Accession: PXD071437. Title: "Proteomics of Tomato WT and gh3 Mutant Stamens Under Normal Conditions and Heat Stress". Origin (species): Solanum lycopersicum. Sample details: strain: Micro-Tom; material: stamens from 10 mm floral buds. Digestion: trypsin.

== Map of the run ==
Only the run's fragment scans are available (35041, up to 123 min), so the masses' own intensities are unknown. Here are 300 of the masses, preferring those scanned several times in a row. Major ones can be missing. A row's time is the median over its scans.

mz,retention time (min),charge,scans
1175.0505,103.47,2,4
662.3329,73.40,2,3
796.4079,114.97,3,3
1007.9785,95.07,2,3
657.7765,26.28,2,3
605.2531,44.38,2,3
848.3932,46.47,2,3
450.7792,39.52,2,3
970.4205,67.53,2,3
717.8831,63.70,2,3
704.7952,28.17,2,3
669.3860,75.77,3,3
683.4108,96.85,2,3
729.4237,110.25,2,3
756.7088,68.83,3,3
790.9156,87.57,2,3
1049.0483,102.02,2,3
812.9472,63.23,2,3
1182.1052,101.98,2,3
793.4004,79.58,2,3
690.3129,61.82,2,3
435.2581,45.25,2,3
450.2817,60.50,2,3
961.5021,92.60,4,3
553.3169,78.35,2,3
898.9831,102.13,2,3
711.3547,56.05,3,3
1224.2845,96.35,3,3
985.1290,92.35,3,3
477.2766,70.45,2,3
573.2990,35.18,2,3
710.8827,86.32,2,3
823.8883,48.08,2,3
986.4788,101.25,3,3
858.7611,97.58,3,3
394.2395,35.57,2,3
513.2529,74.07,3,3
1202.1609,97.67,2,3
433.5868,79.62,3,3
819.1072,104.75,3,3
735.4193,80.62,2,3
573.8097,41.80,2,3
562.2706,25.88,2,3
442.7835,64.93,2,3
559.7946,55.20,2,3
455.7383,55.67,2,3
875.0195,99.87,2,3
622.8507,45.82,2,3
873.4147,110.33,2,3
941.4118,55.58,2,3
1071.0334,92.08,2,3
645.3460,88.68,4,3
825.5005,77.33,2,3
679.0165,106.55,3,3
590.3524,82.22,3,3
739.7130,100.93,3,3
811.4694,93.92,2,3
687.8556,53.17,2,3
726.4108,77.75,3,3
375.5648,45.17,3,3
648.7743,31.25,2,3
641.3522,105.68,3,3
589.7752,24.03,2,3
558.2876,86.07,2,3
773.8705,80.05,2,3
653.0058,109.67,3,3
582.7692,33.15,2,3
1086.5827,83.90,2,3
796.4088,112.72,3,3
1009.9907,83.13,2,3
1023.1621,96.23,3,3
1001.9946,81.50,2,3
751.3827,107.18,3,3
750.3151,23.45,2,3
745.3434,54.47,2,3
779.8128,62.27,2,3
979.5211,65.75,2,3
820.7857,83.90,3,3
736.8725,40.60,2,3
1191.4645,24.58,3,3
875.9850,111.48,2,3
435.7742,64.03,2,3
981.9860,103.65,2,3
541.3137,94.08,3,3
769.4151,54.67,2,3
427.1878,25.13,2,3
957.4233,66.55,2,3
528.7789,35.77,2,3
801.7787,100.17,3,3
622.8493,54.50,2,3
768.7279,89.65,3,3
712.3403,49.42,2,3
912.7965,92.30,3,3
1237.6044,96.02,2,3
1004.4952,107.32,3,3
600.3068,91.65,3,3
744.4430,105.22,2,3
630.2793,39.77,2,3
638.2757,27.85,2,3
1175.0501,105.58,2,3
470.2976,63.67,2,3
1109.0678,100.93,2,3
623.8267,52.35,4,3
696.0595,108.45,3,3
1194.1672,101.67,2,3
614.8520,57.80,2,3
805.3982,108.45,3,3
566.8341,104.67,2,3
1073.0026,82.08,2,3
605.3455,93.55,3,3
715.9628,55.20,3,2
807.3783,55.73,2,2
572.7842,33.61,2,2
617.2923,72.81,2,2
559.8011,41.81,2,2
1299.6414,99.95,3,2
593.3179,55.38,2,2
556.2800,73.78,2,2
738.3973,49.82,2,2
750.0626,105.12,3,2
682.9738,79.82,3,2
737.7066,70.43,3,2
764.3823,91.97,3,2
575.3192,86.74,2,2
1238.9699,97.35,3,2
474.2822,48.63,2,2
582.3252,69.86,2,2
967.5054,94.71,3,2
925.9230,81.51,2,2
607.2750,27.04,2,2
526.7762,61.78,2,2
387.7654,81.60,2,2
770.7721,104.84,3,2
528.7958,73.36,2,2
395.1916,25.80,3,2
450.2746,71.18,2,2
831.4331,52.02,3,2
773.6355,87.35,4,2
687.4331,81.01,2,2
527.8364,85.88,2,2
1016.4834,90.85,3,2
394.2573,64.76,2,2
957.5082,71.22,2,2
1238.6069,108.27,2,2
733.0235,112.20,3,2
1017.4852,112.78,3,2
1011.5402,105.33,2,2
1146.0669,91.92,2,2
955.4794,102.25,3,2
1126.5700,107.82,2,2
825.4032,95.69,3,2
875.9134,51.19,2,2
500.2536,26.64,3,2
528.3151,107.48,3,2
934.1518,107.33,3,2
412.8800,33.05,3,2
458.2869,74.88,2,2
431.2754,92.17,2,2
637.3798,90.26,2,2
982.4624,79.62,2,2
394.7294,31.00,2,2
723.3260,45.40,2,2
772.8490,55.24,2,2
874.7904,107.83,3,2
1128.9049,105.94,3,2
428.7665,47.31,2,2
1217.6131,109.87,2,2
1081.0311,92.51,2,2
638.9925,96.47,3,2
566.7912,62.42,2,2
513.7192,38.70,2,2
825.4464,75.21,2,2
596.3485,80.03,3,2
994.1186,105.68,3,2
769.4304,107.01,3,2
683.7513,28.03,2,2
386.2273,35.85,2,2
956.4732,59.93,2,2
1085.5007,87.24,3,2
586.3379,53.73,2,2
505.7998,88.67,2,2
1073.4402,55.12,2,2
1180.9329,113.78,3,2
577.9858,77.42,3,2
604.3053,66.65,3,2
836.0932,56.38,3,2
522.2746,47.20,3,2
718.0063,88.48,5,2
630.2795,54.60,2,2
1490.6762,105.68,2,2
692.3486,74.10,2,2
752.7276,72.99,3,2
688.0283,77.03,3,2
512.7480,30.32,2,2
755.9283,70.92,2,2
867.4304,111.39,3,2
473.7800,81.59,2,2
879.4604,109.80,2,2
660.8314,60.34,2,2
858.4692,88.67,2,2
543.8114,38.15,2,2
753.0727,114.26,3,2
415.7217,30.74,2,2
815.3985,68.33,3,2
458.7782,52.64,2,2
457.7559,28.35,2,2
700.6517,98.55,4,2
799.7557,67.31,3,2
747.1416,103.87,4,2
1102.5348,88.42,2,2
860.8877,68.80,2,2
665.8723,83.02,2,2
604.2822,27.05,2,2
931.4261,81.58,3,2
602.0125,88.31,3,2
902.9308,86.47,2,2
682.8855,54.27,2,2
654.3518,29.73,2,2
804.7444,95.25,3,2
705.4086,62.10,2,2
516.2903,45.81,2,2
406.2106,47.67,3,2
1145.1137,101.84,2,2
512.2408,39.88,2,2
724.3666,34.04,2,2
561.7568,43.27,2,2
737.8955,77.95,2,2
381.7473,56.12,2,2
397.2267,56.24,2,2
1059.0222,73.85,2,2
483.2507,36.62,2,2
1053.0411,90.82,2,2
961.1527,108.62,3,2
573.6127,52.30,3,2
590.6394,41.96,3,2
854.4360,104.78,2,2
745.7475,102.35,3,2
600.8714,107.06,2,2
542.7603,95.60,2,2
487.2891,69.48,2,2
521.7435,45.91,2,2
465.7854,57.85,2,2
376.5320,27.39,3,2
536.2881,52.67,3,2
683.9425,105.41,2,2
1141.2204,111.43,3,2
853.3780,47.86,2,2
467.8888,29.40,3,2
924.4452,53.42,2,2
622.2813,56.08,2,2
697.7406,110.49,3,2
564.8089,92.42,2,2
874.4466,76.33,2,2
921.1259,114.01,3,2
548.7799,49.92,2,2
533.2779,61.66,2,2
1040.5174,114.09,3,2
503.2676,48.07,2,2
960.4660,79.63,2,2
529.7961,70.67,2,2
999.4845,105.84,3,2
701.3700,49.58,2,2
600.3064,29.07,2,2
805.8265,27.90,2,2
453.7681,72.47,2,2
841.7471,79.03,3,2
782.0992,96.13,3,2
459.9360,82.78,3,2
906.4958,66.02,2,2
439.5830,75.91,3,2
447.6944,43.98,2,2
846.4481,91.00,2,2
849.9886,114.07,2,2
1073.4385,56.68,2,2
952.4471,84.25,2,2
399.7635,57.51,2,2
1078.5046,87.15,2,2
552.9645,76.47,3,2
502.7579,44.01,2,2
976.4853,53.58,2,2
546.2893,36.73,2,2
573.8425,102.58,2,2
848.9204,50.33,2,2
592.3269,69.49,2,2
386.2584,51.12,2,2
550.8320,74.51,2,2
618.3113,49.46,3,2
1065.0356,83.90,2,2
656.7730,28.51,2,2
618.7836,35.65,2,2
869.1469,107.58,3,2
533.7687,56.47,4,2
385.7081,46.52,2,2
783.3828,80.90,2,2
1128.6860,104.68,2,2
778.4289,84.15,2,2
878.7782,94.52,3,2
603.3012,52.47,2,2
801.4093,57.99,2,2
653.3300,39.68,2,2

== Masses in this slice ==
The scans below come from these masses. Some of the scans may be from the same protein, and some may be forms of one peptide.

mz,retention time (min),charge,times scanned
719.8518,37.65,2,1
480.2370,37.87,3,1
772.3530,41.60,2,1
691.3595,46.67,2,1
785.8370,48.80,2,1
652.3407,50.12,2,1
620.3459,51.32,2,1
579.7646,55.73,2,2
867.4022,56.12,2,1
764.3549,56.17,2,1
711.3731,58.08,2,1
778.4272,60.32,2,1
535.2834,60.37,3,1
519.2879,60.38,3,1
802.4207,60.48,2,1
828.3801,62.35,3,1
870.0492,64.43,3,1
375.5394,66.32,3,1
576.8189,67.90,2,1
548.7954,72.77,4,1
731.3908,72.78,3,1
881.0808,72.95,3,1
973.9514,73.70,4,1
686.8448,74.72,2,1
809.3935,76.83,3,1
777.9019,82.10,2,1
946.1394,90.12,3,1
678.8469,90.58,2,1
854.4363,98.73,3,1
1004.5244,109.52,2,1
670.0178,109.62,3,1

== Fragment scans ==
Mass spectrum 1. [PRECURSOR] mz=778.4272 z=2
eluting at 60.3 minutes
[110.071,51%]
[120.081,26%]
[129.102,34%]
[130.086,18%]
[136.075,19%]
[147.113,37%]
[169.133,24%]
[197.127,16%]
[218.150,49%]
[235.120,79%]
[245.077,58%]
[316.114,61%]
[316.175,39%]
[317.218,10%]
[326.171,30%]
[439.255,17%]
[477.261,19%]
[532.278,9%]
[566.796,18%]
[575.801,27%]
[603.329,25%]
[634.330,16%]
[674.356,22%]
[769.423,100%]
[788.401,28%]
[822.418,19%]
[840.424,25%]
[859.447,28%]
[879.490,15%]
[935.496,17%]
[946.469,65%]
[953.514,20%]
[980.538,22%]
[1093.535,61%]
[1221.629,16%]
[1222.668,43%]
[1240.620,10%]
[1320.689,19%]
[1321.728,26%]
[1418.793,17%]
Best candidate: HPVEITYLQSAVAK
Conf.: high
Fragment ions:
| m/z | ion |
|---|---|
| 147.11 | y1+ |
| 218.15 | y2+ |
| 317.22 | y3+ |
| 879.49 | y8+ |
| 980.54 | y9+ |
| 1222.67 | y11+ |
| 1321.73 | y12+ |
| 1418.79 | y13+ |
| 235.12 | b2+ |
| 840.42 | b7+ |
| 953.51 | b8+ |
| 477.26 | b8++ |
| 129.10 | y1-H2O+ |
| 130.09 | y1-NH3+ |
| 603.33 | y11-NH3++ |
| 316.18 | b3-H2O+ |
| 822.42 | b7-H2O+ |
| 935.50 | b8-H2O+ |
| 532.28 | b9-H2O++ |
| 575.80 | b10-H2O++ |
| 1221.63 | b11-H2O+ |
| 1320.69 | b12-H2O+ |
| 769.42 | precursor-H2O++ |
| 169.13 | int PV-CO |
| 197.13 | int PV |
| 326.17 | int PVE |
| 439.26 | int PVEI |
| 110.07 | imm H |
| 136.08 | imm Y |

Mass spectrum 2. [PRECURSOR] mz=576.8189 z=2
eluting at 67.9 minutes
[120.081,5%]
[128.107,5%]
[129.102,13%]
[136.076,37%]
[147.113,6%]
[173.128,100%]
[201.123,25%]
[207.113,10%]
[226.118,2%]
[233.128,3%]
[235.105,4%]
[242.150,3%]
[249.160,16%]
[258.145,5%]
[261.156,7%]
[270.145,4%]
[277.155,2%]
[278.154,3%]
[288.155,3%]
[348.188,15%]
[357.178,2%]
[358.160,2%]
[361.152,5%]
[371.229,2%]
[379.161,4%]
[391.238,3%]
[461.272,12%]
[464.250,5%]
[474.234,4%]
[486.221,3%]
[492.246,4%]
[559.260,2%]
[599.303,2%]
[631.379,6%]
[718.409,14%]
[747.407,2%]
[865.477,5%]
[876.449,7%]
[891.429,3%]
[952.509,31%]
Best candidate: TVSFSGILSNK
Conf.: high
Fragment ions:
| m/z | ion |
|---|---|
| 147.11 | y1+ |
| 261.16 | y2+ |
| 348.19 | y3+ |
| 461.27 | y4+ |
| 631.38 | y6+ |
| 718.41 | y7+ |
| 865.48 | y8+ |
| 952.51 | y9+ |
| 201.12 | b2+ |
| 288.16 | b3+ |
| 129.10 | y1-H2O+ |
| 270.15 | b3-H2O+ |
| 173.13 | a2+ |
| 258.15 | int SGI |
| 371.23 | int SGIL |
| 379.16 | int SFSG |
| 120.08 | imm F |

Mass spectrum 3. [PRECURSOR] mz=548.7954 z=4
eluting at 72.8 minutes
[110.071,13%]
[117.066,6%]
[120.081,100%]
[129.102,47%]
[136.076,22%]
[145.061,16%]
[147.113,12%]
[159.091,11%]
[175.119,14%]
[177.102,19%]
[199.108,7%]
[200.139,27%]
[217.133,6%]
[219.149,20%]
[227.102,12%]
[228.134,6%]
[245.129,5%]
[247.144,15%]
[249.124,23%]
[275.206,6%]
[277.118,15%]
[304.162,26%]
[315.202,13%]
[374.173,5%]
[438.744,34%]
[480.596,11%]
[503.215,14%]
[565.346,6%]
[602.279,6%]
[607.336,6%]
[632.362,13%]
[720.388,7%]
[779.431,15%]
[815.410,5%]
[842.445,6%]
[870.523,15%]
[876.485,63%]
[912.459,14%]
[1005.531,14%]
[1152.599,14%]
Best candidate: GSNSKPLTGVVFEPFEEVKK
Conf.: fairly high
Fragment ions:
| m/z | ion |
|---|---|
| 147.11 | y1+ |
| 275.21 | y2+ |
| 632.36 | y5+ |
| 779.43 | y6+ |
| 876.49 | y7+ |
| 438.74 | y7++ |
| 1005.53 | y8+ |
| 1152.60 | y9+ |
| 145.06 | b2+ |
| 842.45 | b9+ |
| 129.10 | y1-H2O+ |
| 117.07 | a2+ |
| 199.11 | int EP-CO |
| 217.13 | int PF-CO |
| 219.15 | int VF-CO |
| 227.10 | int EP |
| 245.13 | int PF |
| 247.14 | int VF |
| 249.12 | int FE-CO |
| 277.12 | int FE |
| 374.17 | int FEP |
| 503.22 | int EPFE |
| 602.28 | int PFEEV |
| 120.08 | imm F |

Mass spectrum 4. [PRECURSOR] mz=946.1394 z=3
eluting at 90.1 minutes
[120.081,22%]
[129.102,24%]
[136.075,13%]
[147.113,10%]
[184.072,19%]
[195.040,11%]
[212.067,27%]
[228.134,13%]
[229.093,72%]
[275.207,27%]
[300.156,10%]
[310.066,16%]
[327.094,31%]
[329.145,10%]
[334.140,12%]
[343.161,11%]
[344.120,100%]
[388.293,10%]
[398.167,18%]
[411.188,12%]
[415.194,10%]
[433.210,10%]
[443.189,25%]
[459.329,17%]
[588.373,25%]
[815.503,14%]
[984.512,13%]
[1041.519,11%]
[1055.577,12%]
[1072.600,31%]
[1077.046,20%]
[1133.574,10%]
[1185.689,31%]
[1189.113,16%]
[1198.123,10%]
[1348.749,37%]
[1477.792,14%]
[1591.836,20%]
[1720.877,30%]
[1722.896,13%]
Best candidate: NNDVQLADFVENEYLQEQVEAIKK
Conf.: high
Fragment ions:
| m/z | ion |
|---|---|
| 147.11 | y1+ |
| 275.21 | y2+ |
| 388.29 | y3+ |
| 459.33 | y4+ |
| 588.37 | y5+ |
| 815.50 | y7+ |
| 1072.60 | y9+ |
| 1185.69 | y10+ |
| 1348.75 | y11+ |
| 1477.79 | y12+ |
| 1591.84 | y13+ |
| 1720.88 | y14+ |
| 1041.52 | y17++ |
| 1077.05 | y18++ |
| 1133.57 | y19++ |
| 229.09 | b2+ |
| 344.12 | b3+ |
| 443.19 | b4+ |
| 129.10 | y1-H2O+ |
| 1055.58 | y9-NH3+ |
| 212.07 | b2-NH3+ |
| 327.09 | b3-NH3+ |
| 415.19 | a4+ |
| 228.13 | int VQ |
| 300.16 | int LAD |
| 329.15 | int NDV |
| 334.14 | int ADF |
| 343.16 | int DVQ |
| 433.21 | int ADFV |
| 120.08 | imm F |
| 136.08 | imm Y |

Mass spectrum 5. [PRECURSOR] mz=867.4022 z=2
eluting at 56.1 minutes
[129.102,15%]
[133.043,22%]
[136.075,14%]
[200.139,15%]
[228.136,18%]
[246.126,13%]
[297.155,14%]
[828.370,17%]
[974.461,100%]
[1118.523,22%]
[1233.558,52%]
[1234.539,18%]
Best candidate: GAVC[Carbamidomethyl]LDGSPPAYHFDK
Conf.: fairly high
Fragment ions:
| m/z | ion |
|---|---|
| 974.46 | y8+ |
| 1118.52 | y10+ |
| 1233.56 | y11+ |
| 228.14 | b3+ |
| 129.10 | y1-H2O+ |
| 200.14 | a3+ |
| 133.04 | imm C(cam) |
| 136.08 | imm Y |

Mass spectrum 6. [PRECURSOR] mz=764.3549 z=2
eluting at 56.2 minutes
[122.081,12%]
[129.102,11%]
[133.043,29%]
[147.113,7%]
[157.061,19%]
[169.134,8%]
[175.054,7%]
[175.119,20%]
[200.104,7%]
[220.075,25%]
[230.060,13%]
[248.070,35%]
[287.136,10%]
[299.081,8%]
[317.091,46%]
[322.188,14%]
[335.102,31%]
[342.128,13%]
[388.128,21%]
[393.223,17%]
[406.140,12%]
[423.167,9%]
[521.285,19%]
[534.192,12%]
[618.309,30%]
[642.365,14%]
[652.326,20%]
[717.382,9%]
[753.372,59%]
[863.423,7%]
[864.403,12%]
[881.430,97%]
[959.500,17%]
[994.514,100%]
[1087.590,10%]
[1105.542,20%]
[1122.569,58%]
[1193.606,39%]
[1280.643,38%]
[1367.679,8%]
Best candidate: C[Carbamidomethyl]SSAQLQTMQAFR
Conf.: high
Fragment ions:
| m/z | ion |
|---|---|
| 175.12 | y1+ |
| 322.19 | y2+ |
| 393.22 | y3+ |
| 521.29 | y4+ |
| 652.33 | y5+ |
| 753.37 | y6+ |
| 881.43 | y7+ |
| 994.51 | y8+ |
| 1122.57 | y9+ |
| 1193.61 | y10+ |
| 1280.64 | y11+ |
| 1367.68 | y12+ |
| 248.07 | b2+ |
| 335.10 | b3+ |
| 406.14 | b4+ |
| 534.19 | b5+ |
| 863.42 | y7-H2O+ |
| 864.40 | y7-NH3+ |
| 1105.54 | y9-NH3+ |
| 230.06 | b2-H2O+ |
| 317.09 | b3-H2O+ |
| 388.13 | b4-H2O+ |
| 133.04 | a1+ |
| 220.08 | a2+ |
| 200.10 | int AQ |
| 287.14 | int SAQ |

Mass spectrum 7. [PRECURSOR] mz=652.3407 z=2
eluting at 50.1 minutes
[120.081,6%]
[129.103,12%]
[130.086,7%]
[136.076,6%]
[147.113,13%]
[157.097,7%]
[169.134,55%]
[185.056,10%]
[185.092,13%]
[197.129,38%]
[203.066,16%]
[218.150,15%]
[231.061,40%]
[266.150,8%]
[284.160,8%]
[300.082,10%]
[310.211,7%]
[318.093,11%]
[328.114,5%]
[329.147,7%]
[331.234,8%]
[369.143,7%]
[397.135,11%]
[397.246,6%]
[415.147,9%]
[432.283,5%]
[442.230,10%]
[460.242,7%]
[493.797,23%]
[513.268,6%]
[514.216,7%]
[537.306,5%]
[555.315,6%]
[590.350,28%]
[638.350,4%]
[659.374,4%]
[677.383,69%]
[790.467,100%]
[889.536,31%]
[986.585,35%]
Best candidate: DDSPVLSGTTIAK
Conf.: high
Fragment ions:
| m/z | ion |
|---|---|
| 147.11 | y1+ |
| 218.15 | y2+ |
| 331.23 | y3+ |
| 432.28 | y4+ |
| 590.35 | y6+ |
| 677.38 | y7+ |
| 790.47 | y8+ |
| 889.54 | y9+ |
| 986.59 | y10+ |
| 493.80 | y10++ |
| 231.06 | b2+ |
| 318.09 | b3+ |
| 415.15 | b4+ |
| 514.22 | b5+ |
| 129.10 | y1-H2O+ |
| 130.09 | y1-NH3+ |
| 659.37 | y7-H2O+ |
| 300.08 | b3-H2O+ |
| 397.14 | b4-H2O+ |
| 203.07 | a2+ |
| 157.10 | int SP-CO |
| 169.13 | int PV-CO |
| 185.09 | int SP |
| 197.13 | int PV |
| 266.15 | int SPV-H2O |
| 284.16 | int SPV |
| 310.21 | int PVL |
| 397.25 | int SPVL |
| 555.32 | int PVLSGT |

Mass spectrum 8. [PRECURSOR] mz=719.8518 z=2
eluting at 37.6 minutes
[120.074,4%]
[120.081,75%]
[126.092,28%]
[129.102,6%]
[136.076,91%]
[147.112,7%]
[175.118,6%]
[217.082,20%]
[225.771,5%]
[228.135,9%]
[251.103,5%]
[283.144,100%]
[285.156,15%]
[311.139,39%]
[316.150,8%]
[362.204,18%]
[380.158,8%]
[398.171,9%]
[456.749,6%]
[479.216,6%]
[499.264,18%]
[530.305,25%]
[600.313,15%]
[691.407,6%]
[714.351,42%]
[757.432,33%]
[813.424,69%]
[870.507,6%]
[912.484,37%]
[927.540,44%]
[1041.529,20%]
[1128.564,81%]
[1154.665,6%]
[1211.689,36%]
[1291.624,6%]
Best candidate: FYSEVVNTHGSAK
Conf.: high
Fragment ions:
| m/z | ion |
|---|---|
| 147.11 | y1+ |
| 362.20 | y4+ |
| 499.26 | y5+ |
| 600.31 | y6+ |
| 714.35 | y7+ |
| 813.42 | y8+ |
| 912.48 | y9+ |
| 456.75 | y9++ |
| 1041.53 | y10+ |
| 1128.56 | y11+ |
| 1291.62 | y12+ |
| 311.14 | b2+ |
| 398.17 | b3+ |
| 129.10 | y1-H2O+ |
| 380.16 | b3-H2O+ |
| 283.14 | a2+ |
| 217.08 | int SE |
| 251.10 | int YS |
| 316.15 | int SEV |
| 479.22 | int YSEV |
| 120.08 | imm F |
| 136.08 | imm Y |

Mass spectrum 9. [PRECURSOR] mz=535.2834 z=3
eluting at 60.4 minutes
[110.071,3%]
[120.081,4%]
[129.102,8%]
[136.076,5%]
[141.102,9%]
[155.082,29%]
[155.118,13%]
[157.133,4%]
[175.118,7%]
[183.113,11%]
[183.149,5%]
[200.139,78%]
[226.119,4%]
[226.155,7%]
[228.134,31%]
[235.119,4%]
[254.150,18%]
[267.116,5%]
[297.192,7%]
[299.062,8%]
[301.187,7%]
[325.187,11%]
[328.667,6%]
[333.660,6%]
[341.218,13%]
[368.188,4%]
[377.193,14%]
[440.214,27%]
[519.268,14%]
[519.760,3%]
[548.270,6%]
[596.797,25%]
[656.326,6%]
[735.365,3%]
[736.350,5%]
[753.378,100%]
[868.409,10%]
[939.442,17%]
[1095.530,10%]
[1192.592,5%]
Best candidate: NILAPGVADPHGTWR
Conf.: high
Fragment ions:
| m/z | ion |
|---|---|
| 175.12 | y1+ |
| 519.27 | y4+ |
| 656.33 | y5+ |
| 328.67 | y5++ |
| 753.38 | y6+ |
| 377.19 | y6++ |
| 868.41 | y7+ |
| 939.44 | y8+ |
| 519.76 | y9++ |
| 1095.53 | y10+ |
| 548.27 | y10++ |
| 1192.59 | y11+ |
| 596.80 | y11++ |
| 228.13 | b2+ |
| 341.22 | b3+ |
| 735.37 | y6-H2O+ |
| 736.35 | y6-NH3+ |
| 368.19 | y6-H2O++ |
| 200.14 | a2+ |
| 155.08 | int PG |
| 226.12 | int APG |
| 235.12 | int PH |
| 254.15 | int PGV |
| 325.19 | int APGV |
| 440.21 | int PGVAD |
| 110.07 | imm H |

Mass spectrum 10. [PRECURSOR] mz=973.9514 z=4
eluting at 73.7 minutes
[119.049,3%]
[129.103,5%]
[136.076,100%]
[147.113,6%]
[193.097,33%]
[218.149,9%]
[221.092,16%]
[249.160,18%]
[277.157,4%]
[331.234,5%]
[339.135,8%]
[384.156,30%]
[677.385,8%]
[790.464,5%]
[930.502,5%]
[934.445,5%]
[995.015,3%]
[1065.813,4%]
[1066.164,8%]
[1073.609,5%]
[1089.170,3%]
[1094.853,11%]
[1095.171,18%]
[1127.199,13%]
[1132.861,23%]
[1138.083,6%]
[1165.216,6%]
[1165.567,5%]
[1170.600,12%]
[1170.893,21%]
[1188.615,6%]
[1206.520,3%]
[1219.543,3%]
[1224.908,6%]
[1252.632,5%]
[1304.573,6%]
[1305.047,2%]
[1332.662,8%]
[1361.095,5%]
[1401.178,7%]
Relative to scan 7, the neutral mass is about 2589.11 Da heavier. Recurring here: scan 7's y1+, y2+, y3+, y7+ and y8+.
Best candidate: GYYINSC[Carbamidomethyl]YAHC[Carbamidomethyl]QTGTQETWLRDDSPVLSGTTIAK
Conf.: high
Fragment ions:
| m/z | ion |
|---|---|
| 147.11 | y1+ |
| 218.15 | y2+ |
| 331.23 | y3+ |
| 677.39 | y7+ |
| 790.46 | y8+ |
| 1073.61 | y11+ |
| 930.50 | y17++ |
| 995.02 | y18++ |
| 1138.08 | y21++ |
| 1188.62 | y22++ |
| 1252.63 | y23++ |
| 1332.66 | y24++ |
| 1401.18 | y25++ |
| 934.45 | y25+++ |
| 1065.81 | y28+++ |
| 1094.85 | y29+++ |
| 1132.86 | y30+++ |
| 1224.91 | y32+++ |
| 221.09 | b2+ |
| 384.16 | b3+ |
| 129.10 | y1-H2O+ |
| 193.10 | a2+ |
| 249.16 | int YI-CO |
| 277.16 | int YI |
| 136.08 | imm Y |

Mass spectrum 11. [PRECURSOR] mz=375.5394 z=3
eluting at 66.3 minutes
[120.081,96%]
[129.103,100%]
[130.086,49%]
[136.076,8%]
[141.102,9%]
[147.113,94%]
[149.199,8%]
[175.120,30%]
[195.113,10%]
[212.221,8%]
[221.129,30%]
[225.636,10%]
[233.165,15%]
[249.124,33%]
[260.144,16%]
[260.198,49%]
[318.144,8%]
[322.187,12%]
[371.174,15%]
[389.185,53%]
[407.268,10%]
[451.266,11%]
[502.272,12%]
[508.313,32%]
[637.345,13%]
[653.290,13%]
Best candidate: no peptide assigned

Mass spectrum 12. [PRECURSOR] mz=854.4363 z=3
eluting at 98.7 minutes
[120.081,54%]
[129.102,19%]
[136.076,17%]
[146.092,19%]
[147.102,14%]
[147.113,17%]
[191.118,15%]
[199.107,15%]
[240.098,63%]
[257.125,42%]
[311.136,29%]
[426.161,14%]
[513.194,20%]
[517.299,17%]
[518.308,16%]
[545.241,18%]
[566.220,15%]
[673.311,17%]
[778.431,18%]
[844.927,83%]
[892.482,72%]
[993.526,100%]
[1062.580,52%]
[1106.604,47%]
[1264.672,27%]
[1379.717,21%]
Best candidate: no confident match

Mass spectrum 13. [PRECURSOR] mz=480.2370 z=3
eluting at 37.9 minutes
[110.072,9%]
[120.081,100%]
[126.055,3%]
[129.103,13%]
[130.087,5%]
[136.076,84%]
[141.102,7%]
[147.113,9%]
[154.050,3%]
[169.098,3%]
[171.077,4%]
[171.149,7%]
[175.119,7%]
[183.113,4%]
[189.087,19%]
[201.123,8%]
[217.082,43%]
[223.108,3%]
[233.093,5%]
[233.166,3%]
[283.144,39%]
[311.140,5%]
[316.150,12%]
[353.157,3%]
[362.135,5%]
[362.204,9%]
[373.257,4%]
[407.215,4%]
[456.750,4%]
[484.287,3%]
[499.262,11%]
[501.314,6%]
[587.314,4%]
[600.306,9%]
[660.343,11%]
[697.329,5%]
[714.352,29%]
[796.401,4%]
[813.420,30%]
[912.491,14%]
The same neutral mass as scan 8, at another charge and at about the same time. Recurring here: that scan's y1+, y4+, y5+, y6+, y7+, y8+, y9+ and y9++.
Best candidate: FYSEVVNTHGSAK
Conf.: high
Fragment ions:
| m/z | ion |
|---|---|
| 147.11 | y1+ |
| 362.20 | y4+ |
| 499.26 | y5+ |
| 600.31 | y6+ |
| 714.35 | y7+ |
| 813.42 | y8+ |
| 407.22 | y8++ |
| 912.49 | y9+ |
| 456.75 | y9++ |
| 311.14 | b2+ |
| 129.10 | y1-H2O+ |
| 130.09 | y1-NH3+ |
| 201.12 | y2-NH3+ |
| 697.33 | y7-NH3+ |
| 796.40 | y8-NH3+ |
| 283.14 | a2+ |
| 189.09 | int SE-CO |
| 217.08 | int SE |
| 316.15 | int SEV |
| 353.16 | int NTH |
| 110.07 | imm H |
| 120.08 | imm F |
| 136.08 | imm Y |

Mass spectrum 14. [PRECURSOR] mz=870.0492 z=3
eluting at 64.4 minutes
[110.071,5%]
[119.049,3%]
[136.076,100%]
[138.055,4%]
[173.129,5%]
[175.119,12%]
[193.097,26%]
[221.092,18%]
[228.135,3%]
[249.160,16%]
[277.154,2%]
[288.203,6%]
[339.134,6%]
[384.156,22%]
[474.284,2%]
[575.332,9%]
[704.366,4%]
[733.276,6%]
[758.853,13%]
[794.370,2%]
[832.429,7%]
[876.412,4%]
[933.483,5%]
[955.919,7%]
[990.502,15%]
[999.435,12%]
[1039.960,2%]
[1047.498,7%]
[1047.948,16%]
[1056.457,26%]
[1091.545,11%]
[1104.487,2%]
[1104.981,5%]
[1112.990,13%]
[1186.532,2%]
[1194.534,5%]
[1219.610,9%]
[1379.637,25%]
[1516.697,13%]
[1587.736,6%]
Relative to scan 10, this peptide measures about 1284.65 Da lighter. The peaks in common include that scan's b2+ and b3+. Moved by the same mass, divided by the ion's charge: that scan's y25++ to 758.85 (y12++ here).
Best candidate: GYYINSC[Carbamidomethyl]YAHC[Carbamidomethyl]QTGTQETWLR
Conf.: high
Fragment ions:
| m/z | ion |
|---|---|
| 175.12 | y1+ |
| 288.20 | y2+ |
| 474.28 | y3+ |
| 575.33 | y4+ |
| 704.37 | y5+ |
| 832.43 | y6+ |
| 933.48 | y7+ |
| 990.50 | y8+ |
| 1091.55 | y9+ |
| 1219.61 | y10+ |
| 1379.64 | y11+ |
| 1516.70 | y12+ |
| 758.85 | y12++ |
| 1587.74 | y13+ |
| 794.37 | y13++ |
| 955.92 | y15++ |
| 999.44 | y16++ |
| 1056.46 | y17++ |
| 1112.99 | y18++ |
| 1194.53 | y19++ |
| 221.09 | b2+ |
| 384.16 | b3+ |
| 1047.95 | y17-NH3++ |
| 1104.49 | y18-NH3++ |
| 193.10 | a2+ |
| 228.14 | int IN |
| 249.16 | int YI-CO |
| 277.15 | int YI |
| 110.07 | imm H |
| 136.08 | imm Y |
| 1104.98 | y18-NH3++ isotope |

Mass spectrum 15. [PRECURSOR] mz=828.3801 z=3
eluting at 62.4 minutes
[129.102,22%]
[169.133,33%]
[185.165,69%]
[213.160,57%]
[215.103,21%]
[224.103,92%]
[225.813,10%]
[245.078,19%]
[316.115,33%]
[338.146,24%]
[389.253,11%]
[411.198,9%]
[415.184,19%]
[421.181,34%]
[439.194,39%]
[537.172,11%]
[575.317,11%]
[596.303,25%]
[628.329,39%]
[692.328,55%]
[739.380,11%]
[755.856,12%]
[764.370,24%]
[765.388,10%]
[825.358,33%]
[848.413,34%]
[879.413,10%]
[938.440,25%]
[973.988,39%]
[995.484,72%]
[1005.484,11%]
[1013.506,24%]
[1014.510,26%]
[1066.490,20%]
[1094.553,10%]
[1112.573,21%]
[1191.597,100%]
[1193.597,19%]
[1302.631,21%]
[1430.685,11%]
Best candidate: not identified

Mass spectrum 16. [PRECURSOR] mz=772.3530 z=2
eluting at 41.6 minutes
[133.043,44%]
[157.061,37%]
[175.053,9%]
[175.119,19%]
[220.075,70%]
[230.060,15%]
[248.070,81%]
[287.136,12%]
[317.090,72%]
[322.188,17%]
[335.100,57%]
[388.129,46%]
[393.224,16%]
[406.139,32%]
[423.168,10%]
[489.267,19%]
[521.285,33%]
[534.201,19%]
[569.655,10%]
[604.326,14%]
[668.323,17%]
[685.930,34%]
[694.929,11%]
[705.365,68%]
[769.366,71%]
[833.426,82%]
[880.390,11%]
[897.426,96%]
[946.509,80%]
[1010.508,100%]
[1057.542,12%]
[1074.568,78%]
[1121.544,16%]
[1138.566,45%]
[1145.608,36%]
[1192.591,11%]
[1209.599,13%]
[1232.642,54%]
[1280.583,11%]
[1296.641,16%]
Compared with scan 6, this peptide measures about 16.00 Da heavier. Recurring here: scan 6's b2+, b3+, b4+, b5+, y1+, y2+, y3+ and y4+. Shifted by that mass: scan 6's y5+ to 668.32, y6+ to 769.37, y7+ to 897.43, y8+ to 1010.51, y9+ to 1138.57.
Best candidate: C[Carbamidomethyl]SSAQLQTM[Oxidation]QAFR
Conf.: high
Fragment ions:
| m/z | ion |
|---|---|
| 175.12 | y1+ |
| 322.19 | y2+ |
| 393.22 | y3+ |
| 521.29 | y4+ |
| 668.32 | y5+ |
| 769.37 | y6+ |
| 897.43 | y7+ |
| 1010.51 | y8+ |
| 1138.57 | y9+ |
| 1209.60 | y10+ |
| 1296.64 | y11+ |
| 248.07 | b2+ |
| 335.10 | b3+ |
| 406.14 | b4+ |
| 534.20 | b5+ |
| 705.37 | y6-CH4SO+ |
| 833.43 | y7-CH4SO+ |
| 880.39 | y7-NH3+ |
| 946.51 | y8-CH4SO+ |
| 1074.57 | y9-CH4SO+ |
| 1121.54 | y9-NH3+ |
| 1145.61 | y10-CH4SO+ |
| 1192.59 | y10-NH3+ |
| 1232.64 | y11-CH4SO+ |
| 230.06 | b2-H2O+ |
| 317.09 | b3-H2O+ |
| 388.13 | b4-H2O+ |
| 133.04 | a1+ |
| 220.08 | a2+ |
| 287.14 | int SAQ |

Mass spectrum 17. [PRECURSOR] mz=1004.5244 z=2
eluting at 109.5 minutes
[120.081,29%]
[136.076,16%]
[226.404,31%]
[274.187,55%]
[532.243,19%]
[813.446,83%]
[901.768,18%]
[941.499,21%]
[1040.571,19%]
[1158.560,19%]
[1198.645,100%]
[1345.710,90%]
Best candidate: IDFSSIFGTVQPIVDDVR
Conf.: fairly high
Fragment ions:
| m/z | ion |
|---|---|
| 274.19 | y2+ |
| 813.45 | y7+ |
| 941.50 | y8+ |
| 1040.57 | y9+ |
| 1198.65 | y11+ |
| 1345.71 | y12+ |
| 532.24 | b5-H2O+ |
| 120.08 | imm F |

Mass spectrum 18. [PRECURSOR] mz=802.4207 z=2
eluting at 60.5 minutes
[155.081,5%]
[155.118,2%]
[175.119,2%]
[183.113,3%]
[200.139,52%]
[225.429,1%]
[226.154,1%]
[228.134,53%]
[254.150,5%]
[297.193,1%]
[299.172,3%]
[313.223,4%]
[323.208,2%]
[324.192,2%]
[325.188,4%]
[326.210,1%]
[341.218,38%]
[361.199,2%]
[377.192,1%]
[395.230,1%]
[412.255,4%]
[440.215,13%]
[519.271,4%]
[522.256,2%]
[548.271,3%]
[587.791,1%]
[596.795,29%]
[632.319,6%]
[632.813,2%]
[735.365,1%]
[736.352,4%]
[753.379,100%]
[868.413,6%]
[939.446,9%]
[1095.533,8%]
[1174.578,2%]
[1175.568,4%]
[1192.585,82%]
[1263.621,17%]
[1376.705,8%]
The same neutral mass as scan 9, in a different charge state and at about the same time. Recurring here: scan 9's y4+, y6+, y7+, y8+, y10+, y10++, y11+ and y11++.
Best candidate: NILAPGVADPHGTWR
Conf.: high
Fragment ions:
| m/z | ion |
|---|---|
| 175.12 | y1+ |
| 361.20 | y2+ |
| 519.27 | y4+ |
| 753.38 | y6+ |
| 868.41 | y7+ |
| 939.45 | y8+ |
| 1095.53 | y10+ |
| 548.27 | y10++ |
| 1192.59 | y11+ |
| 596.80 | y11++ |
| 1263.62 | y12+ |
| 632.32 | y12++ |
| 1376.71 | y13+ |
| 228.13 | b2+ |
| 341.22 | b3+ |
| 412.26 | b4+ |
| 735.37 | y6-H2O+ |
| 736.35 | y6-NH3+ |
| 1174.58 | y11-H2O+ |
| 1175.57 | y11-NH3+ |
| 587.79 | y11-H2O++ |
| 323.21 | b3-H2O+ |
| 324.19 | b3-NH3+ |
| 395.23 | b4-NH3+ |
| 200.14 | a2+ |
| 313.22 | a3+ |
| 155.08 | int PG |
| 254.15 | int PGV |
| 325.19 | int APGV |
| 440.22 | int PGVAD |

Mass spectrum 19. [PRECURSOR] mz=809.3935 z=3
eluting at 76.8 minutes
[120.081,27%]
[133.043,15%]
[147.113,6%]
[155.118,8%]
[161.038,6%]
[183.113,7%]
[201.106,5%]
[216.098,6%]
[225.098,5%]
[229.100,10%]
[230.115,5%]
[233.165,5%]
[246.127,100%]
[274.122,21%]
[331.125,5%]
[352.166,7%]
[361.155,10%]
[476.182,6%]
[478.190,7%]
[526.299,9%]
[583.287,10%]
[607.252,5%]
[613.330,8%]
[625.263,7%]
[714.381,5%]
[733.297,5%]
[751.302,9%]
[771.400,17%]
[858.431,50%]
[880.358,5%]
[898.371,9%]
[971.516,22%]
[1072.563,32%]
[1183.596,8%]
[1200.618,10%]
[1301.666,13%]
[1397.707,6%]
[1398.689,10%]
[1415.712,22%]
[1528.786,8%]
Best candidate: C[Carbamidomethyl]LSDAGFFINTQTISGTSHIEK
Conf.: high
Fragment ions:
| m/z | ion |
|---|---|
| 147.11 | y1+ |
| 526.30 | y4+ |
| 613.33 | y5+ |
| 714.38 | y6+ |
| 771.40 | y7+ |
| 858.43 | y8+ |
| 971.52 | y9+ |
| 1072.56 | y10+ |
| 1200.62 | y11+ |
| 1301.67 | y12+ |
| 1415.71 | y13+ |
| 1528.79 | y14+ |
| 274.12 | b2+ |
| 361.16 | b3+ |
| 476.18 | b4+ |
| 751.30 | b7+ |
| 898.37 | b8+ |
| 1183.60 | y11-NH3+ |
| 1397.71 | y13-H2O+ |
| 1398.69 | y13-NH3+ |
| 733.30 | b7-H2O+ |
| 880.36 | b8-H2O+ |
| 133.04 | a1+ |
| 246.13 | a2+ |
| 216.10 | int NT |
| 225.10 | int SH |
| 230.12 | int TQ |
| 331.13 | int SDAG |
| 352.17 | int GFF |
| 120.08 | imm F |

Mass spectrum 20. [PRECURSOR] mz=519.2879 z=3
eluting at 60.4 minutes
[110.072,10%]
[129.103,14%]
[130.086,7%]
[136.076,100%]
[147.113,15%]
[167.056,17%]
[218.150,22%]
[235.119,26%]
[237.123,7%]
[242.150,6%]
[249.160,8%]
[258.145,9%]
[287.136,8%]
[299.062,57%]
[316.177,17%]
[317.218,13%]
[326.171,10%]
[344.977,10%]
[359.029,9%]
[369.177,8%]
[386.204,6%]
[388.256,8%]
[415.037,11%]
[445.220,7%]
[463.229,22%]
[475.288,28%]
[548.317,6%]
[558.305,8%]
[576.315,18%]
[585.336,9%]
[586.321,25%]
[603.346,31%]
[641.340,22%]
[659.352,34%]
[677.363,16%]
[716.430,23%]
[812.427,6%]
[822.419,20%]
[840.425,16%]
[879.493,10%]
Same neutral mass as scan 1, at another charge and at about the same time. Shared peaks include that scan's b2+, b7+, y1+, y2+, y3+ and y8+.
Best candidate: HPVEITYLQSAVAK
Conf.: high
Fragment ions:
| m/z | ion |
|---|---|
| 147.11 | y1+ |
| 218.15 | y2+ |
| 317.22 | y3+ |
| 388.26 | y4+ |
| 475.29 | y5+ |
| 603.35 | y6+ |
| 716.43 | y7+ |
| 879.49 | y8+ |
| 235.12 | b2+ |
| 463.23 | b4+ |
| 576.32 | b5+ |
| 677.36 | b6+ |
| 840.43 | b7+ |
| 129.10 | y1-H2O+ |
| 130.09 | y1-NH3+ |
| 585.34 | y6-H2O+ |
| 586.32 | y6-NH3+ |
| 316.18 | b3-H2O+ |
| 445.22 | b4-H2O+ |
| 558.31 | b5-H2O+ |
| 659.35 | b6-H2O+ |
| 822.42 | b7-H2O+ |
| 548.32 | a5+ |
| 812.43 | a7+ |
| 242.15 | int LQ |
| 258.15 | int SAV |
| 287.14 | int QSA |
| 326.17 | int PVE |
| 386.20 | int QSAV |
| 110.07 | imm H |
| 136.08 | imm Y |

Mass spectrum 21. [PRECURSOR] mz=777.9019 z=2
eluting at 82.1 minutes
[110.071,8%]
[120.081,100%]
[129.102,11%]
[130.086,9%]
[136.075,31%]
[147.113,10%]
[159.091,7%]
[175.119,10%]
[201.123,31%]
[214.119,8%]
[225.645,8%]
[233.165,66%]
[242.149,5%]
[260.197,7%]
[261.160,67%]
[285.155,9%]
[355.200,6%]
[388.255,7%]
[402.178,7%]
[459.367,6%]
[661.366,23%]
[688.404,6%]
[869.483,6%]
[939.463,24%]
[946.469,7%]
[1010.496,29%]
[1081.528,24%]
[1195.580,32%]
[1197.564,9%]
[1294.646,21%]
Best candidate: FLVNAAYDSWQIK
Conf.: high
Fragment ions:
| m/z | ion |
|---|---|
| 147.11 | y1+ |
| 260.20 | y2+ |
| 388.26 | y3+ |
| 661.37 | y5+ |
| 939.46 | y7+ |
| 1010.50 | y8+ |
| 1081.53 | y9+ |
| 1195.58 | y10+ |
| 1294.65 | y11+ |
| 261.16 | b2+ |
| 129.10 | y1-H2O+ |
| 130.09 | y1-NH3+ |
| 233.17 | a2+ |
| 214.12 | int VN |
| 242.15 | int QI |
| 285.16 | int VNA |
| 402.18 | int SWQ |
| 120.08 | imm F |
| 136.08 | imm Y |
| 159.09 | imm W |

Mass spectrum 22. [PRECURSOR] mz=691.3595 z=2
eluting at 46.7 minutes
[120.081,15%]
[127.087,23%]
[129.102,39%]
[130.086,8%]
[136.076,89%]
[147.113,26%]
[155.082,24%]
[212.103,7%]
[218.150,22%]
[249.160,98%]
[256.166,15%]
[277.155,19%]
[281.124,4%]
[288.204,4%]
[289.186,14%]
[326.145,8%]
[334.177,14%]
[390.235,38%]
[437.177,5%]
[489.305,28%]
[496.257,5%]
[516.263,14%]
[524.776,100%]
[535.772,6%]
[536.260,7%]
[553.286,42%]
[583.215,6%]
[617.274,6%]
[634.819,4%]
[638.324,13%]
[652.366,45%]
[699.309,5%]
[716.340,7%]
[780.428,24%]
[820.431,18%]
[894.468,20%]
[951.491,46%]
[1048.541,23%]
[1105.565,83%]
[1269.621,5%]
Best candidate: IYGPGNQYVTAAK
Conf.: high
Fragment ions:
| m/z | ion |
|---|---|
| 147.11 | y1+ |
| 218.15 | y2+ |
| 289.19 | y3+ |
| 390.24 | y4+ |
| 489.31 | y5+ |
| 652.37 | y6+ |
| 780.43 | y7+ |
| 894.47 | y8+ |
| 951.49 | y9+ |
| 1048.54 | y10+ |
| 524.78 | y10++ |
| 1105.57 | y11+ |
| 553.29 | y11++ |
| 634.82 | y12++ |
| 277.16 | b2+ |
| 334.18 | b3+ |
| 129.10 | y1-H2O+ |
| 130.09 | y1-NH3+ |
| 516.26 | y10-NH3++ |
| 249.16 | a2+ |
| 127.09 | int GP-CO |
| 155.08 | int GP |
| 212.10 | int GPG |
| 326.15 | int GPGN |
| 136.08 | imm Y |

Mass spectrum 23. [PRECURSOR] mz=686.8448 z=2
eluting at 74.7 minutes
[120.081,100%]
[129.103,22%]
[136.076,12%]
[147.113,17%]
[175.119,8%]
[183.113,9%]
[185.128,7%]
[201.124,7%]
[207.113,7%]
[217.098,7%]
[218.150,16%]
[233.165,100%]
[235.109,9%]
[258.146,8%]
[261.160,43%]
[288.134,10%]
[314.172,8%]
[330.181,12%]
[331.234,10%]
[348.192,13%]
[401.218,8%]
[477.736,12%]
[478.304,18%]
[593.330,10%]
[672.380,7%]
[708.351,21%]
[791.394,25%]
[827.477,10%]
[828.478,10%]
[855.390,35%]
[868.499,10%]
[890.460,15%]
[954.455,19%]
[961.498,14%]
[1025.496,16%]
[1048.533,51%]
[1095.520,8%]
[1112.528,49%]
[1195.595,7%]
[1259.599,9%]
Best candidate: IFSAVM[Oxidation]DDFLAK
Conf.: high
Fragment ions:
| m/z | ion |
|---|---|
| 147.11 | y1+ |
| 218.15 | y2+ |
| 331.23 | y3+ |
| 478.30 | y4+ |
| 593.33 | y5+ |
| 708.35 | y6+ |
| 855.39 | y7+ |
| 954.46 | y8+ |
| 477.74 | y8++ |
| 1025.50 | y9+ |
| 1112.53 | y10+ |
| 1259.60 | y11+ |
| 261.16 | b2+ |
| 348.19 | b3+ |
| 129.10 | y1-H2O+ |
| 201.12 | y2-NH3+ |
| 791.39 | y7-CH4SO+ |
| 890.46 | y8-CH4SO+ |
| 961.50 | y9-CH4SO+ |
| 1048.53 | y10-CH4SO+ |
| 1195.60 | y11-CH4SO+ |
| 330.18 | b3-H2O+ |
| 401.22 | b4-H2O+ |
| 233.17 | a2+ |
| 185.13 | int LA |
| 207.11 | int FS-CO |
| 217.10 | int FS-H2O |
| 235.11 | int FS |
| 258.15 | int SAV |
| 120.08 | imm F |

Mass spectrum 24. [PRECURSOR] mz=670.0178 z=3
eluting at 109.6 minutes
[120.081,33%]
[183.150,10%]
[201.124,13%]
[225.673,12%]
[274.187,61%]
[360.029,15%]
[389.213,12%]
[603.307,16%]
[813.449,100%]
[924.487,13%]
Best candidate: IDFSSIFGTVQPIVDDVR
Conf.: low
Fragment ions:
| m/z | ion |
|---|---|
| 274.19 | y2+ |
| 389.21 | y3+ |
| 603.31 | y5+ |
| 813.45 | y7+ |
| 924.49 | y8-NH3+ |
| 201.12 | a2+ |
| 120.08 | imm F |

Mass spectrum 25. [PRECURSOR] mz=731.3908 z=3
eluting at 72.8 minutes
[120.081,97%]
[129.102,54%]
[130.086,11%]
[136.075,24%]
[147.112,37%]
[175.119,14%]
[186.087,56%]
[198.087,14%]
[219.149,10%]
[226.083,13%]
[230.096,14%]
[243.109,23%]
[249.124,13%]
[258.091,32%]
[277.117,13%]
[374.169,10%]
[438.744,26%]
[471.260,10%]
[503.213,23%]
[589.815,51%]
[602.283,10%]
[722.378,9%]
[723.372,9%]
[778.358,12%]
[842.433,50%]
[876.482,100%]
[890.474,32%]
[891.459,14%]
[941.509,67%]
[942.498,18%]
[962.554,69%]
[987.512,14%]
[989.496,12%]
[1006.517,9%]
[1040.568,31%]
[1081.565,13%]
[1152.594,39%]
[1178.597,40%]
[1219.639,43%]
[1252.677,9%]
The same neutral mass as scan 3, at another charge and at about the same time. Recurring here: that scan's b9+, y1+, y7+, y7++ and y9+.
Best candidate: GSNSKPLTGVVFEPFEEVKK
Conf.: fairly high
Fragment ions:
| m/z | ion |
|---|---|
| 147.11 | y1+ |
| 876.48 | y7+ |
| 438.74 | y7++ |
| 1152.59 | y9+ |
| 842.43 | b9+ |
| 941.51 | b10+ |
| 471.26 | b10++ |
| 1040.57 | b11+ |
| 129.10 | y1-H2O+ |
| 130.09 | y1-NH3+ |
| 987.51 | y8-H2O+ |
| 249.12 | int FE-CO |
| 277.12 | int FE |
| 374.17 | int FEP |
| 503.21 | int EPFE |
| 602.28 | int PFEEV |
| 120.08 | imm F |

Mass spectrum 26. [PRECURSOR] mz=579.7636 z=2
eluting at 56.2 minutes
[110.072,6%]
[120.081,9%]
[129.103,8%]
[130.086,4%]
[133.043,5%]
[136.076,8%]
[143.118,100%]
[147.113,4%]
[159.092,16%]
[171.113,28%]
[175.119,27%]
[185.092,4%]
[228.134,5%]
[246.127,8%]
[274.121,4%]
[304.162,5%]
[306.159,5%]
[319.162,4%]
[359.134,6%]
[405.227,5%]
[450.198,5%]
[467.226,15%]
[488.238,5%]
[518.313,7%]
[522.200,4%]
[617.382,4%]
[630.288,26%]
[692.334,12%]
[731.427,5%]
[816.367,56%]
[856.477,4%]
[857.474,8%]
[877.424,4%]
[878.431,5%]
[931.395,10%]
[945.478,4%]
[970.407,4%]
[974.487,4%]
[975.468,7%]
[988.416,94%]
Best candidate: AVGDWYYER
Conf.: high
Fragment ions:
| m/z | ion |
|---|---|
| 175.12 | y1+ |
| 304.16 | y2+ |
| 467.23 | y3+ |
| 630.29 | y4+ |
| 816.37 | y5+ |
| 931.40 | y6+ |
| 988.42 | y7+ |
| 171.11 | b2+ |
| 228.13 | b3+ |
| 450.20 | y3-NH3+ |
| 970.41 | y7-H2O+ |
| 143.12 | a2+ |
| 359.13 | int GDW |
| 522.20 | int GDWY |
| 136.08 | imm Y |
| 159.09 | imm W |

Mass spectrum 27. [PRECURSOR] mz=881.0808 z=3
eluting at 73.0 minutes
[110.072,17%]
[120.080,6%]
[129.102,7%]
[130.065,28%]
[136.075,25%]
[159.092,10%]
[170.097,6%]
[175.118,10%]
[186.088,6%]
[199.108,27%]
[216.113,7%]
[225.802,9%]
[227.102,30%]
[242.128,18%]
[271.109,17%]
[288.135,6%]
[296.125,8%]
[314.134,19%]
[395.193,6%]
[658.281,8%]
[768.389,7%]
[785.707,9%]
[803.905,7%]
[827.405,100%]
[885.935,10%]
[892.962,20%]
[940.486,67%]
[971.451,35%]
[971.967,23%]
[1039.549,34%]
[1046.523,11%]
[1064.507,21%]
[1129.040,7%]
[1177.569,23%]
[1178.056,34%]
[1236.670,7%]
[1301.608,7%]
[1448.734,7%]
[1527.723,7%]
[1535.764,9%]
Best candidate: WTPESVGDYASGTNHVLPTYGYAR
Conf.: fairly high
Fragment ions:
| m/z | ion |
|---|---|
| 175.12 | y1+ |
| 827.41 | y7+ |
| 940.49 | y8+ |
| 1039.55 | y9+ |
| 1448.73 | y13+ |
| 1535.76 | y14+ |
| 768.39 | y14++ |
| 803.91 | y15++ |
| 971.45 | y18++ |
| 1064.51 | y20++ |
| 1129.04 | y21++ |
| 1177.57 | y22++ |
| 288.14 | b2+ |
| 199.11 | int TP |
| 227.10 | int PE |
| 296.13 | int PES-H2O |
| 314.13 | int PES |
| 110.07 | imm H |
| 136.08 | imm Y |
| 159.09 | imm W |

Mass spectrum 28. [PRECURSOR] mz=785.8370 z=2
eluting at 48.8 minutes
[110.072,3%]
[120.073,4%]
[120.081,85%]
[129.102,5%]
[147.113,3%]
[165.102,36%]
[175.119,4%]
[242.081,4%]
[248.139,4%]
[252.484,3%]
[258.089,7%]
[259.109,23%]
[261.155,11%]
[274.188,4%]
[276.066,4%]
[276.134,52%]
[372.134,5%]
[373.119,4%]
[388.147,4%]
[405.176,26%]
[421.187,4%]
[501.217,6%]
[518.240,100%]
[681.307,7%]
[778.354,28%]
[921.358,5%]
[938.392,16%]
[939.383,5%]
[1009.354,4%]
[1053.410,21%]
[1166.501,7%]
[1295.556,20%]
Best candidate: FQEIDC[Carbamidomethyl]PYPC[Carbamidomethyl]NK
Conf.: high
Fragment ions:
| m/z | ion |
|---|---|
| 147.11 | y1+ |
| 261.16 | y2+ |
| 421.19 | y3+ |
| 518.24 | y4+ |
| 681.31 | y5+ |
| 778.35 | y6+ |
| 938.39 | y7+ |
| 1053.41 | y8+ |
| 1166.50 | y9+ |
| 1295.56 | y10+ |
| 276.13 | b2+ |
| 405.18 | b3+ |
| 129.10 | y1-H2O+ |
| 501.22 | y4-NH3+ |
| 921.36 | y7-NH3+ |
| 259.11 | b2-NH3+ |
| 388.15 | b3-NH3+ |
| 248.14 | a2+ |
| 258.09 | int C[Carbamidomethyl]P |
| 276.07 | int DC[Carbamidomethyl] |
| 372.13 | int PC[Carbamidomethyl]N |
| 373.12 | int DC[Carbamidomethyl]P |
| 120.08 | imm F |

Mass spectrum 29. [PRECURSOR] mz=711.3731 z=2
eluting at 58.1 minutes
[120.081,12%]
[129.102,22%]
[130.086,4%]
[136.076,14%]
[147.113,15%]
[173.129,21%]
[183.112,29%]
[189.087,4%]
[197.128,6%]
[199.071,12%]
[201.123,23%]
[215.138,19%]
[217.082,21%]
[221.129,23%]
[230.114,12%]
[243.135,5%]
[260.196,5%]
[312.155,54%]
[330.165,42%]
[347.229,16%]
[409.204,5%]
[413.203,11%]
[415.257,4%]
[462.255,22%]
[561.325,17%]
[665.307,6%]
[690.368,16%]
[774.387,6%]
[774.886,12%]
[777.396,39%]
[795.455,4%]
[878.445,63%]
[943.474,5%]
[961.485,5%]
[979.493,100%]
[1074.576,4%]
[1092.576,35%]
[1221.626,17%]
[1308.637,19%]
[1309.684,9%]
Best candidate: LSELTTSEVDSLK
Conf.: high
Fragment ions:
| m/z | ion |
|---|---|
| 147.11 | y1+ |
| 260.20 | y2+ |
| 347.23 | y3+ |
| 462.26 | y4+ |
| 561.33 | y5+ |
| 690.37 | y6+ |
| 777.40 | y7+ |
| 878.45 | y8+ |
| 979.49 | y9+ |
| 1092.58 | y10+ |
| 1221.63 | y11+ |
| 201.12 | b2+ |
| 330.17 | b3+ |
| 129.10 | y1-H2O+ |
| 130.09 | y1-NH3+ |
| 961.49 | y9-H2O+ |
| 1074.58 | y10-H2O+ |
| 183.11 | b2-H2O+ |
| 312.16 | b3-H2O+ |
| 173.13 | a2+ |
| 189.09 | int TS |
| 197.13 | int LT-H2O |
| 199.07 | int SE-H2O |
| 215.14 | int LT |
| 217.08 | int SE |
| 243.14 | int EL |

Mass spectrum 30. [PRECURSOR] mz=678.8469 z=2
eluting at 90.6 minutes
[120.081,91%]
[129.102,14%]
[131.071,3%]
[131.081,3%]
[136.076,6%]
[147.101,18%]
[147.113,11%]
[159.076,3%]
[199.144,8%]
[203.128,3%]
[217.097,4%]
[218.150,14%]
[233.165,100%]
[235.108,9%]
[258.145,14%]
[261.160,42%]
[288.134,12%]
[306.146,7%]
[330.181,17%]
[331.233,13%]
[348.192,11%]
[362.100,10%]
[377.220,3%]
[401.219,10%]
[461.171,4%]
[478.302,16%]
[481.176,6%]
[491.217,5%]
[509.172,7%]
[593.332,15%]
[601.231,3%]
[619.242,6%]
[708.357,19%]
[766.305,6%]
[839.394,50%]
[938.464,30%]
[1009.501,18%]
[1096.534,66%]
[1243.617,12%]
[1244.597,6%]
Against scan 23, the neutral mass is about 16.00 Da lighter. Shared peaks include scan 23's b2+, b3+, y1+, y2+, y3+, y4+, y5+ and y6+. Moved by the same mass: scan 23's y7+ to 839.39, y8+ to 938.46, y9+ to 1009.50, y10+ to 1096.53.
Best candidate: IFSAVMDDFLAK
Conf.: high
Fragment ions:
| m/z | ion |
|---|---|
| 147.11 | y1+ |
| 218.15 | y2+ |
| 331.23 | y3+ |
| 478.30 | y4+ |
| 593.33 | y5+ |
| 708.36 | y6+ |
| 839.39 | y7+ |
| 938.46 | y8+ |
| 1009.50 | y9+ |
| 1096.53 | y10+ |
| 261.16 | b2+ |
| 348.19 | b3+ |
| 129.10 | y1-H2O+ |
| 330.18 | b3-H2O+ |
| 401.22 | b4-H2O+ |
| 233.17 | a2+ |
| 131.08 | int SA-CO |
| 159.08 | int SA |
| 217.10 | int FS-H2O |
| 235.11 | int FS |
| 258.15 | int SAV |
| 288.13 | int FSA-H2O |
| 306.15 | int FSA |
| 362.10 | int MDD |
| 461.17 | int VMDD |
| 491.22 | int DDFL |
| 509.17 | int MDDF |
| 120.08 | imm F |

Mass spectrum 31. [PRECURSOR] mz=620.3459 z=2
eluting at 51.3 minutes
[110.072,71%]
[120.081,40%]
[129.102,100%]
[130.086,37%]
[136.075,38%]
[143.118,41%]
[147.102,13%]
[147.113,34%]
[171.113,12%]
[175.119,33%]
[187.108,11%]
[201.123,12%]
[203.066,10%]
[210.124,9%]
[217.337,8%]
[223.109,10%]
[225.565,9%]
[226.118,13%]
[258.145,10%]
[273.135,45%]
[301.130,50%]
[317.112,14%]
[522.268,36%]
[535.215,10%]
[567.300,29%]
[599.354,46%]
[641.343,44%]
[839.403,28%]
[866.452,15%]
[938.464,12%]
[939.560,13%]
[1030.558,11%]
Best candidate: none found

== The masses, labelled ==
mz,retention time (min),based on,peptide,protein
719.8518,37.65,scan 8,FYSEVVNTHGSAK,Pectin acetylesterase (A0A3Q7HJU0)
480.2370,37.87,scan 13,FYSEVVNTHGSAK,Pectin acetylesterase (A0A3Q7HJU0)
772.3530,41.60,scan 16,C[Carbamidomethyl]SSAQLQTM[Oxidation]QAFR,Pectin acetylesterase (A0A3Q7HJU0)
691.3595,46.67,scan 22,IYGPGNQYVTAAK,"Histidinol dehydrogenase, chloroplastic (A0A3Q7F352)"
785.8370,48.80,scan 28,FQEIDC[Carbamidomethyl]PYPC[Carbamidomethyl]NK,Pectin acetylesterase (A0A3Q7HJU0)
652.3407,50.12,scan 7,DDSPVLSGTTIAK,Pectin acetylesterase (A0A3Q7HJU0)
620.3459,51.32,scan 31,unknown,-
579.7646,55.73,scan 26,AVGDWYYER,Pectin acetylesterase (A0A3Q7HJU0)
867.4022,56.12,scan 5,GAVC[Carbamidomethyl]LDGSPPAYHFDK,Pectin acetylesterase (A0A3Q7HJU0)
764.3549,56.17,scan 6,C[Carbamidomethyl]SSAQLQTMQAFR,Pectin acetylesterase (A0A3Q7HJU0)
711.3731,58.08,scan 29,LSELTTSEVDSLK,"Histidinol dehydrogenase, chloroplastic (A0A3Q7F352)"
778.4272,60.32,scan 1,HPVEITYLQSAVAK,Pectin acetylesterase (A0A3Q7HJU0)
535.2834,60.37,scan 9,NILAPGVADPHGTWR,Pectin acetylesterase (A0A3Q7HJU0)
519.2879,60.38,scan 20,HPVEITYLQSAVAK,Pectin acetylesterase (A0A3Q7HJU0)
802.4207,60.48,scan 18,NILAPGVADPHGTWR,Pectin acetylesterase (A0A3Q7HJU0)
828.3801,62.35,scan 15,unknown,-
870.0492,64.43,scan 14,GYYINSC[Carbamidomethyl]YAHC[Carbamidomethyl]QTGTQETWLR,Pectin acetylesterase (A0A3Q7HJU0)
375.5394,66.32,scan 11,unknown,-
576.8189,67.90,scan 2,TVSFSGILSNK,Pectin acetylesterase (A0A3Q7HJU0)
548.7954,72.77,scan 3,GSNSKPLTGVVFEPFEEVKK,Ferritin (A0A3Q7GLI0)
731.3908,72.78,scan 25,GSNSKPLTGVVFEPFEEVKK,Ferritin (A0A3Q7GLI0)
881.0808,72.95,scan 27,WTPESVGDYASGTNHVLPTYGYAR,"Histidinol dehydrogenase, chloroplastic (A0A3Q7F352)"
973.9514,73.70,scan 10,GYYINSC[Carbamidomethyl]YAHC[Carbamidomethyl]QTGTQETWLRDDSPVLSGTTIAK,Pectin acetylesterase (A0A3Q7HJU0)
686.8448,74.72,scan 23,IFSAVM[Oxidation]DDFLAK,Pectin acetylesterase (A0A3Q7HJU0)
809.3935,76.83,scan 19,C[Carbamidomethyl]LSDAGFFINTQTISGTSHIEK,Pectin acetylesterase (A0A3Q7HJU0)
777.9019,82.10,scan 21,FLVNAAYDSWQIK,Pectin acetylesterase (A0A3Q7HJU0)
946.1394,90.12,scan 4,NNDVQLADFVENEYLQEQVEAIKK,Ferritin (A0A3Q7GLI0)
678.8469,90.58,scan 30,IFSAVMDDFLAK,Pectin acetylesterase (A0A3Q7HJU0)
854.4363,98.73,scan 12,unknown,-
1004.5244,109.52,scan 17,IDFSSIFGTVQPIVDDVR,"Histidinol dehydrogenase, chloroplastic (A0A3Q7F352)"
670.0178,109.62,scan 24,IDFSSIFGTVQPIVDDVR (uncertain),"Histidinol dehydrogenase, chloroplastic (A0A3Q7F352), if the peptide is right"

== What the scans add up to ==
- Scans 1, 2, 5, 6, 7, 8, 9, 10, 13, 14, 16, 18, 19, 20, 21, 23, 26, 28 and 30: 14 peptides of Pectin acetylesterase (A0A3Q7HJU0). These scans cover residues 170-199, 241-251, 271-282, 321-355, 385-412, 421-433, 450-492 and 495-506 of its 514 residues.
- Scans 3, 4 and 25: 2 peptides of Ferritin (LOC101260346, A0A3Q7GLI0). These scans cover residues 50-69 and 203-226 of its 258 residues.
- Scans 17, 22, 27 and 29: 4 peptides of Histidinol dehydrogenase, chloroplastic (LOC101243855, A0A3Q7F352). These scans cover residues 53-65, 70-87, 251-263 and 399-422 of its 485 residues. Scan 24 may belong here too.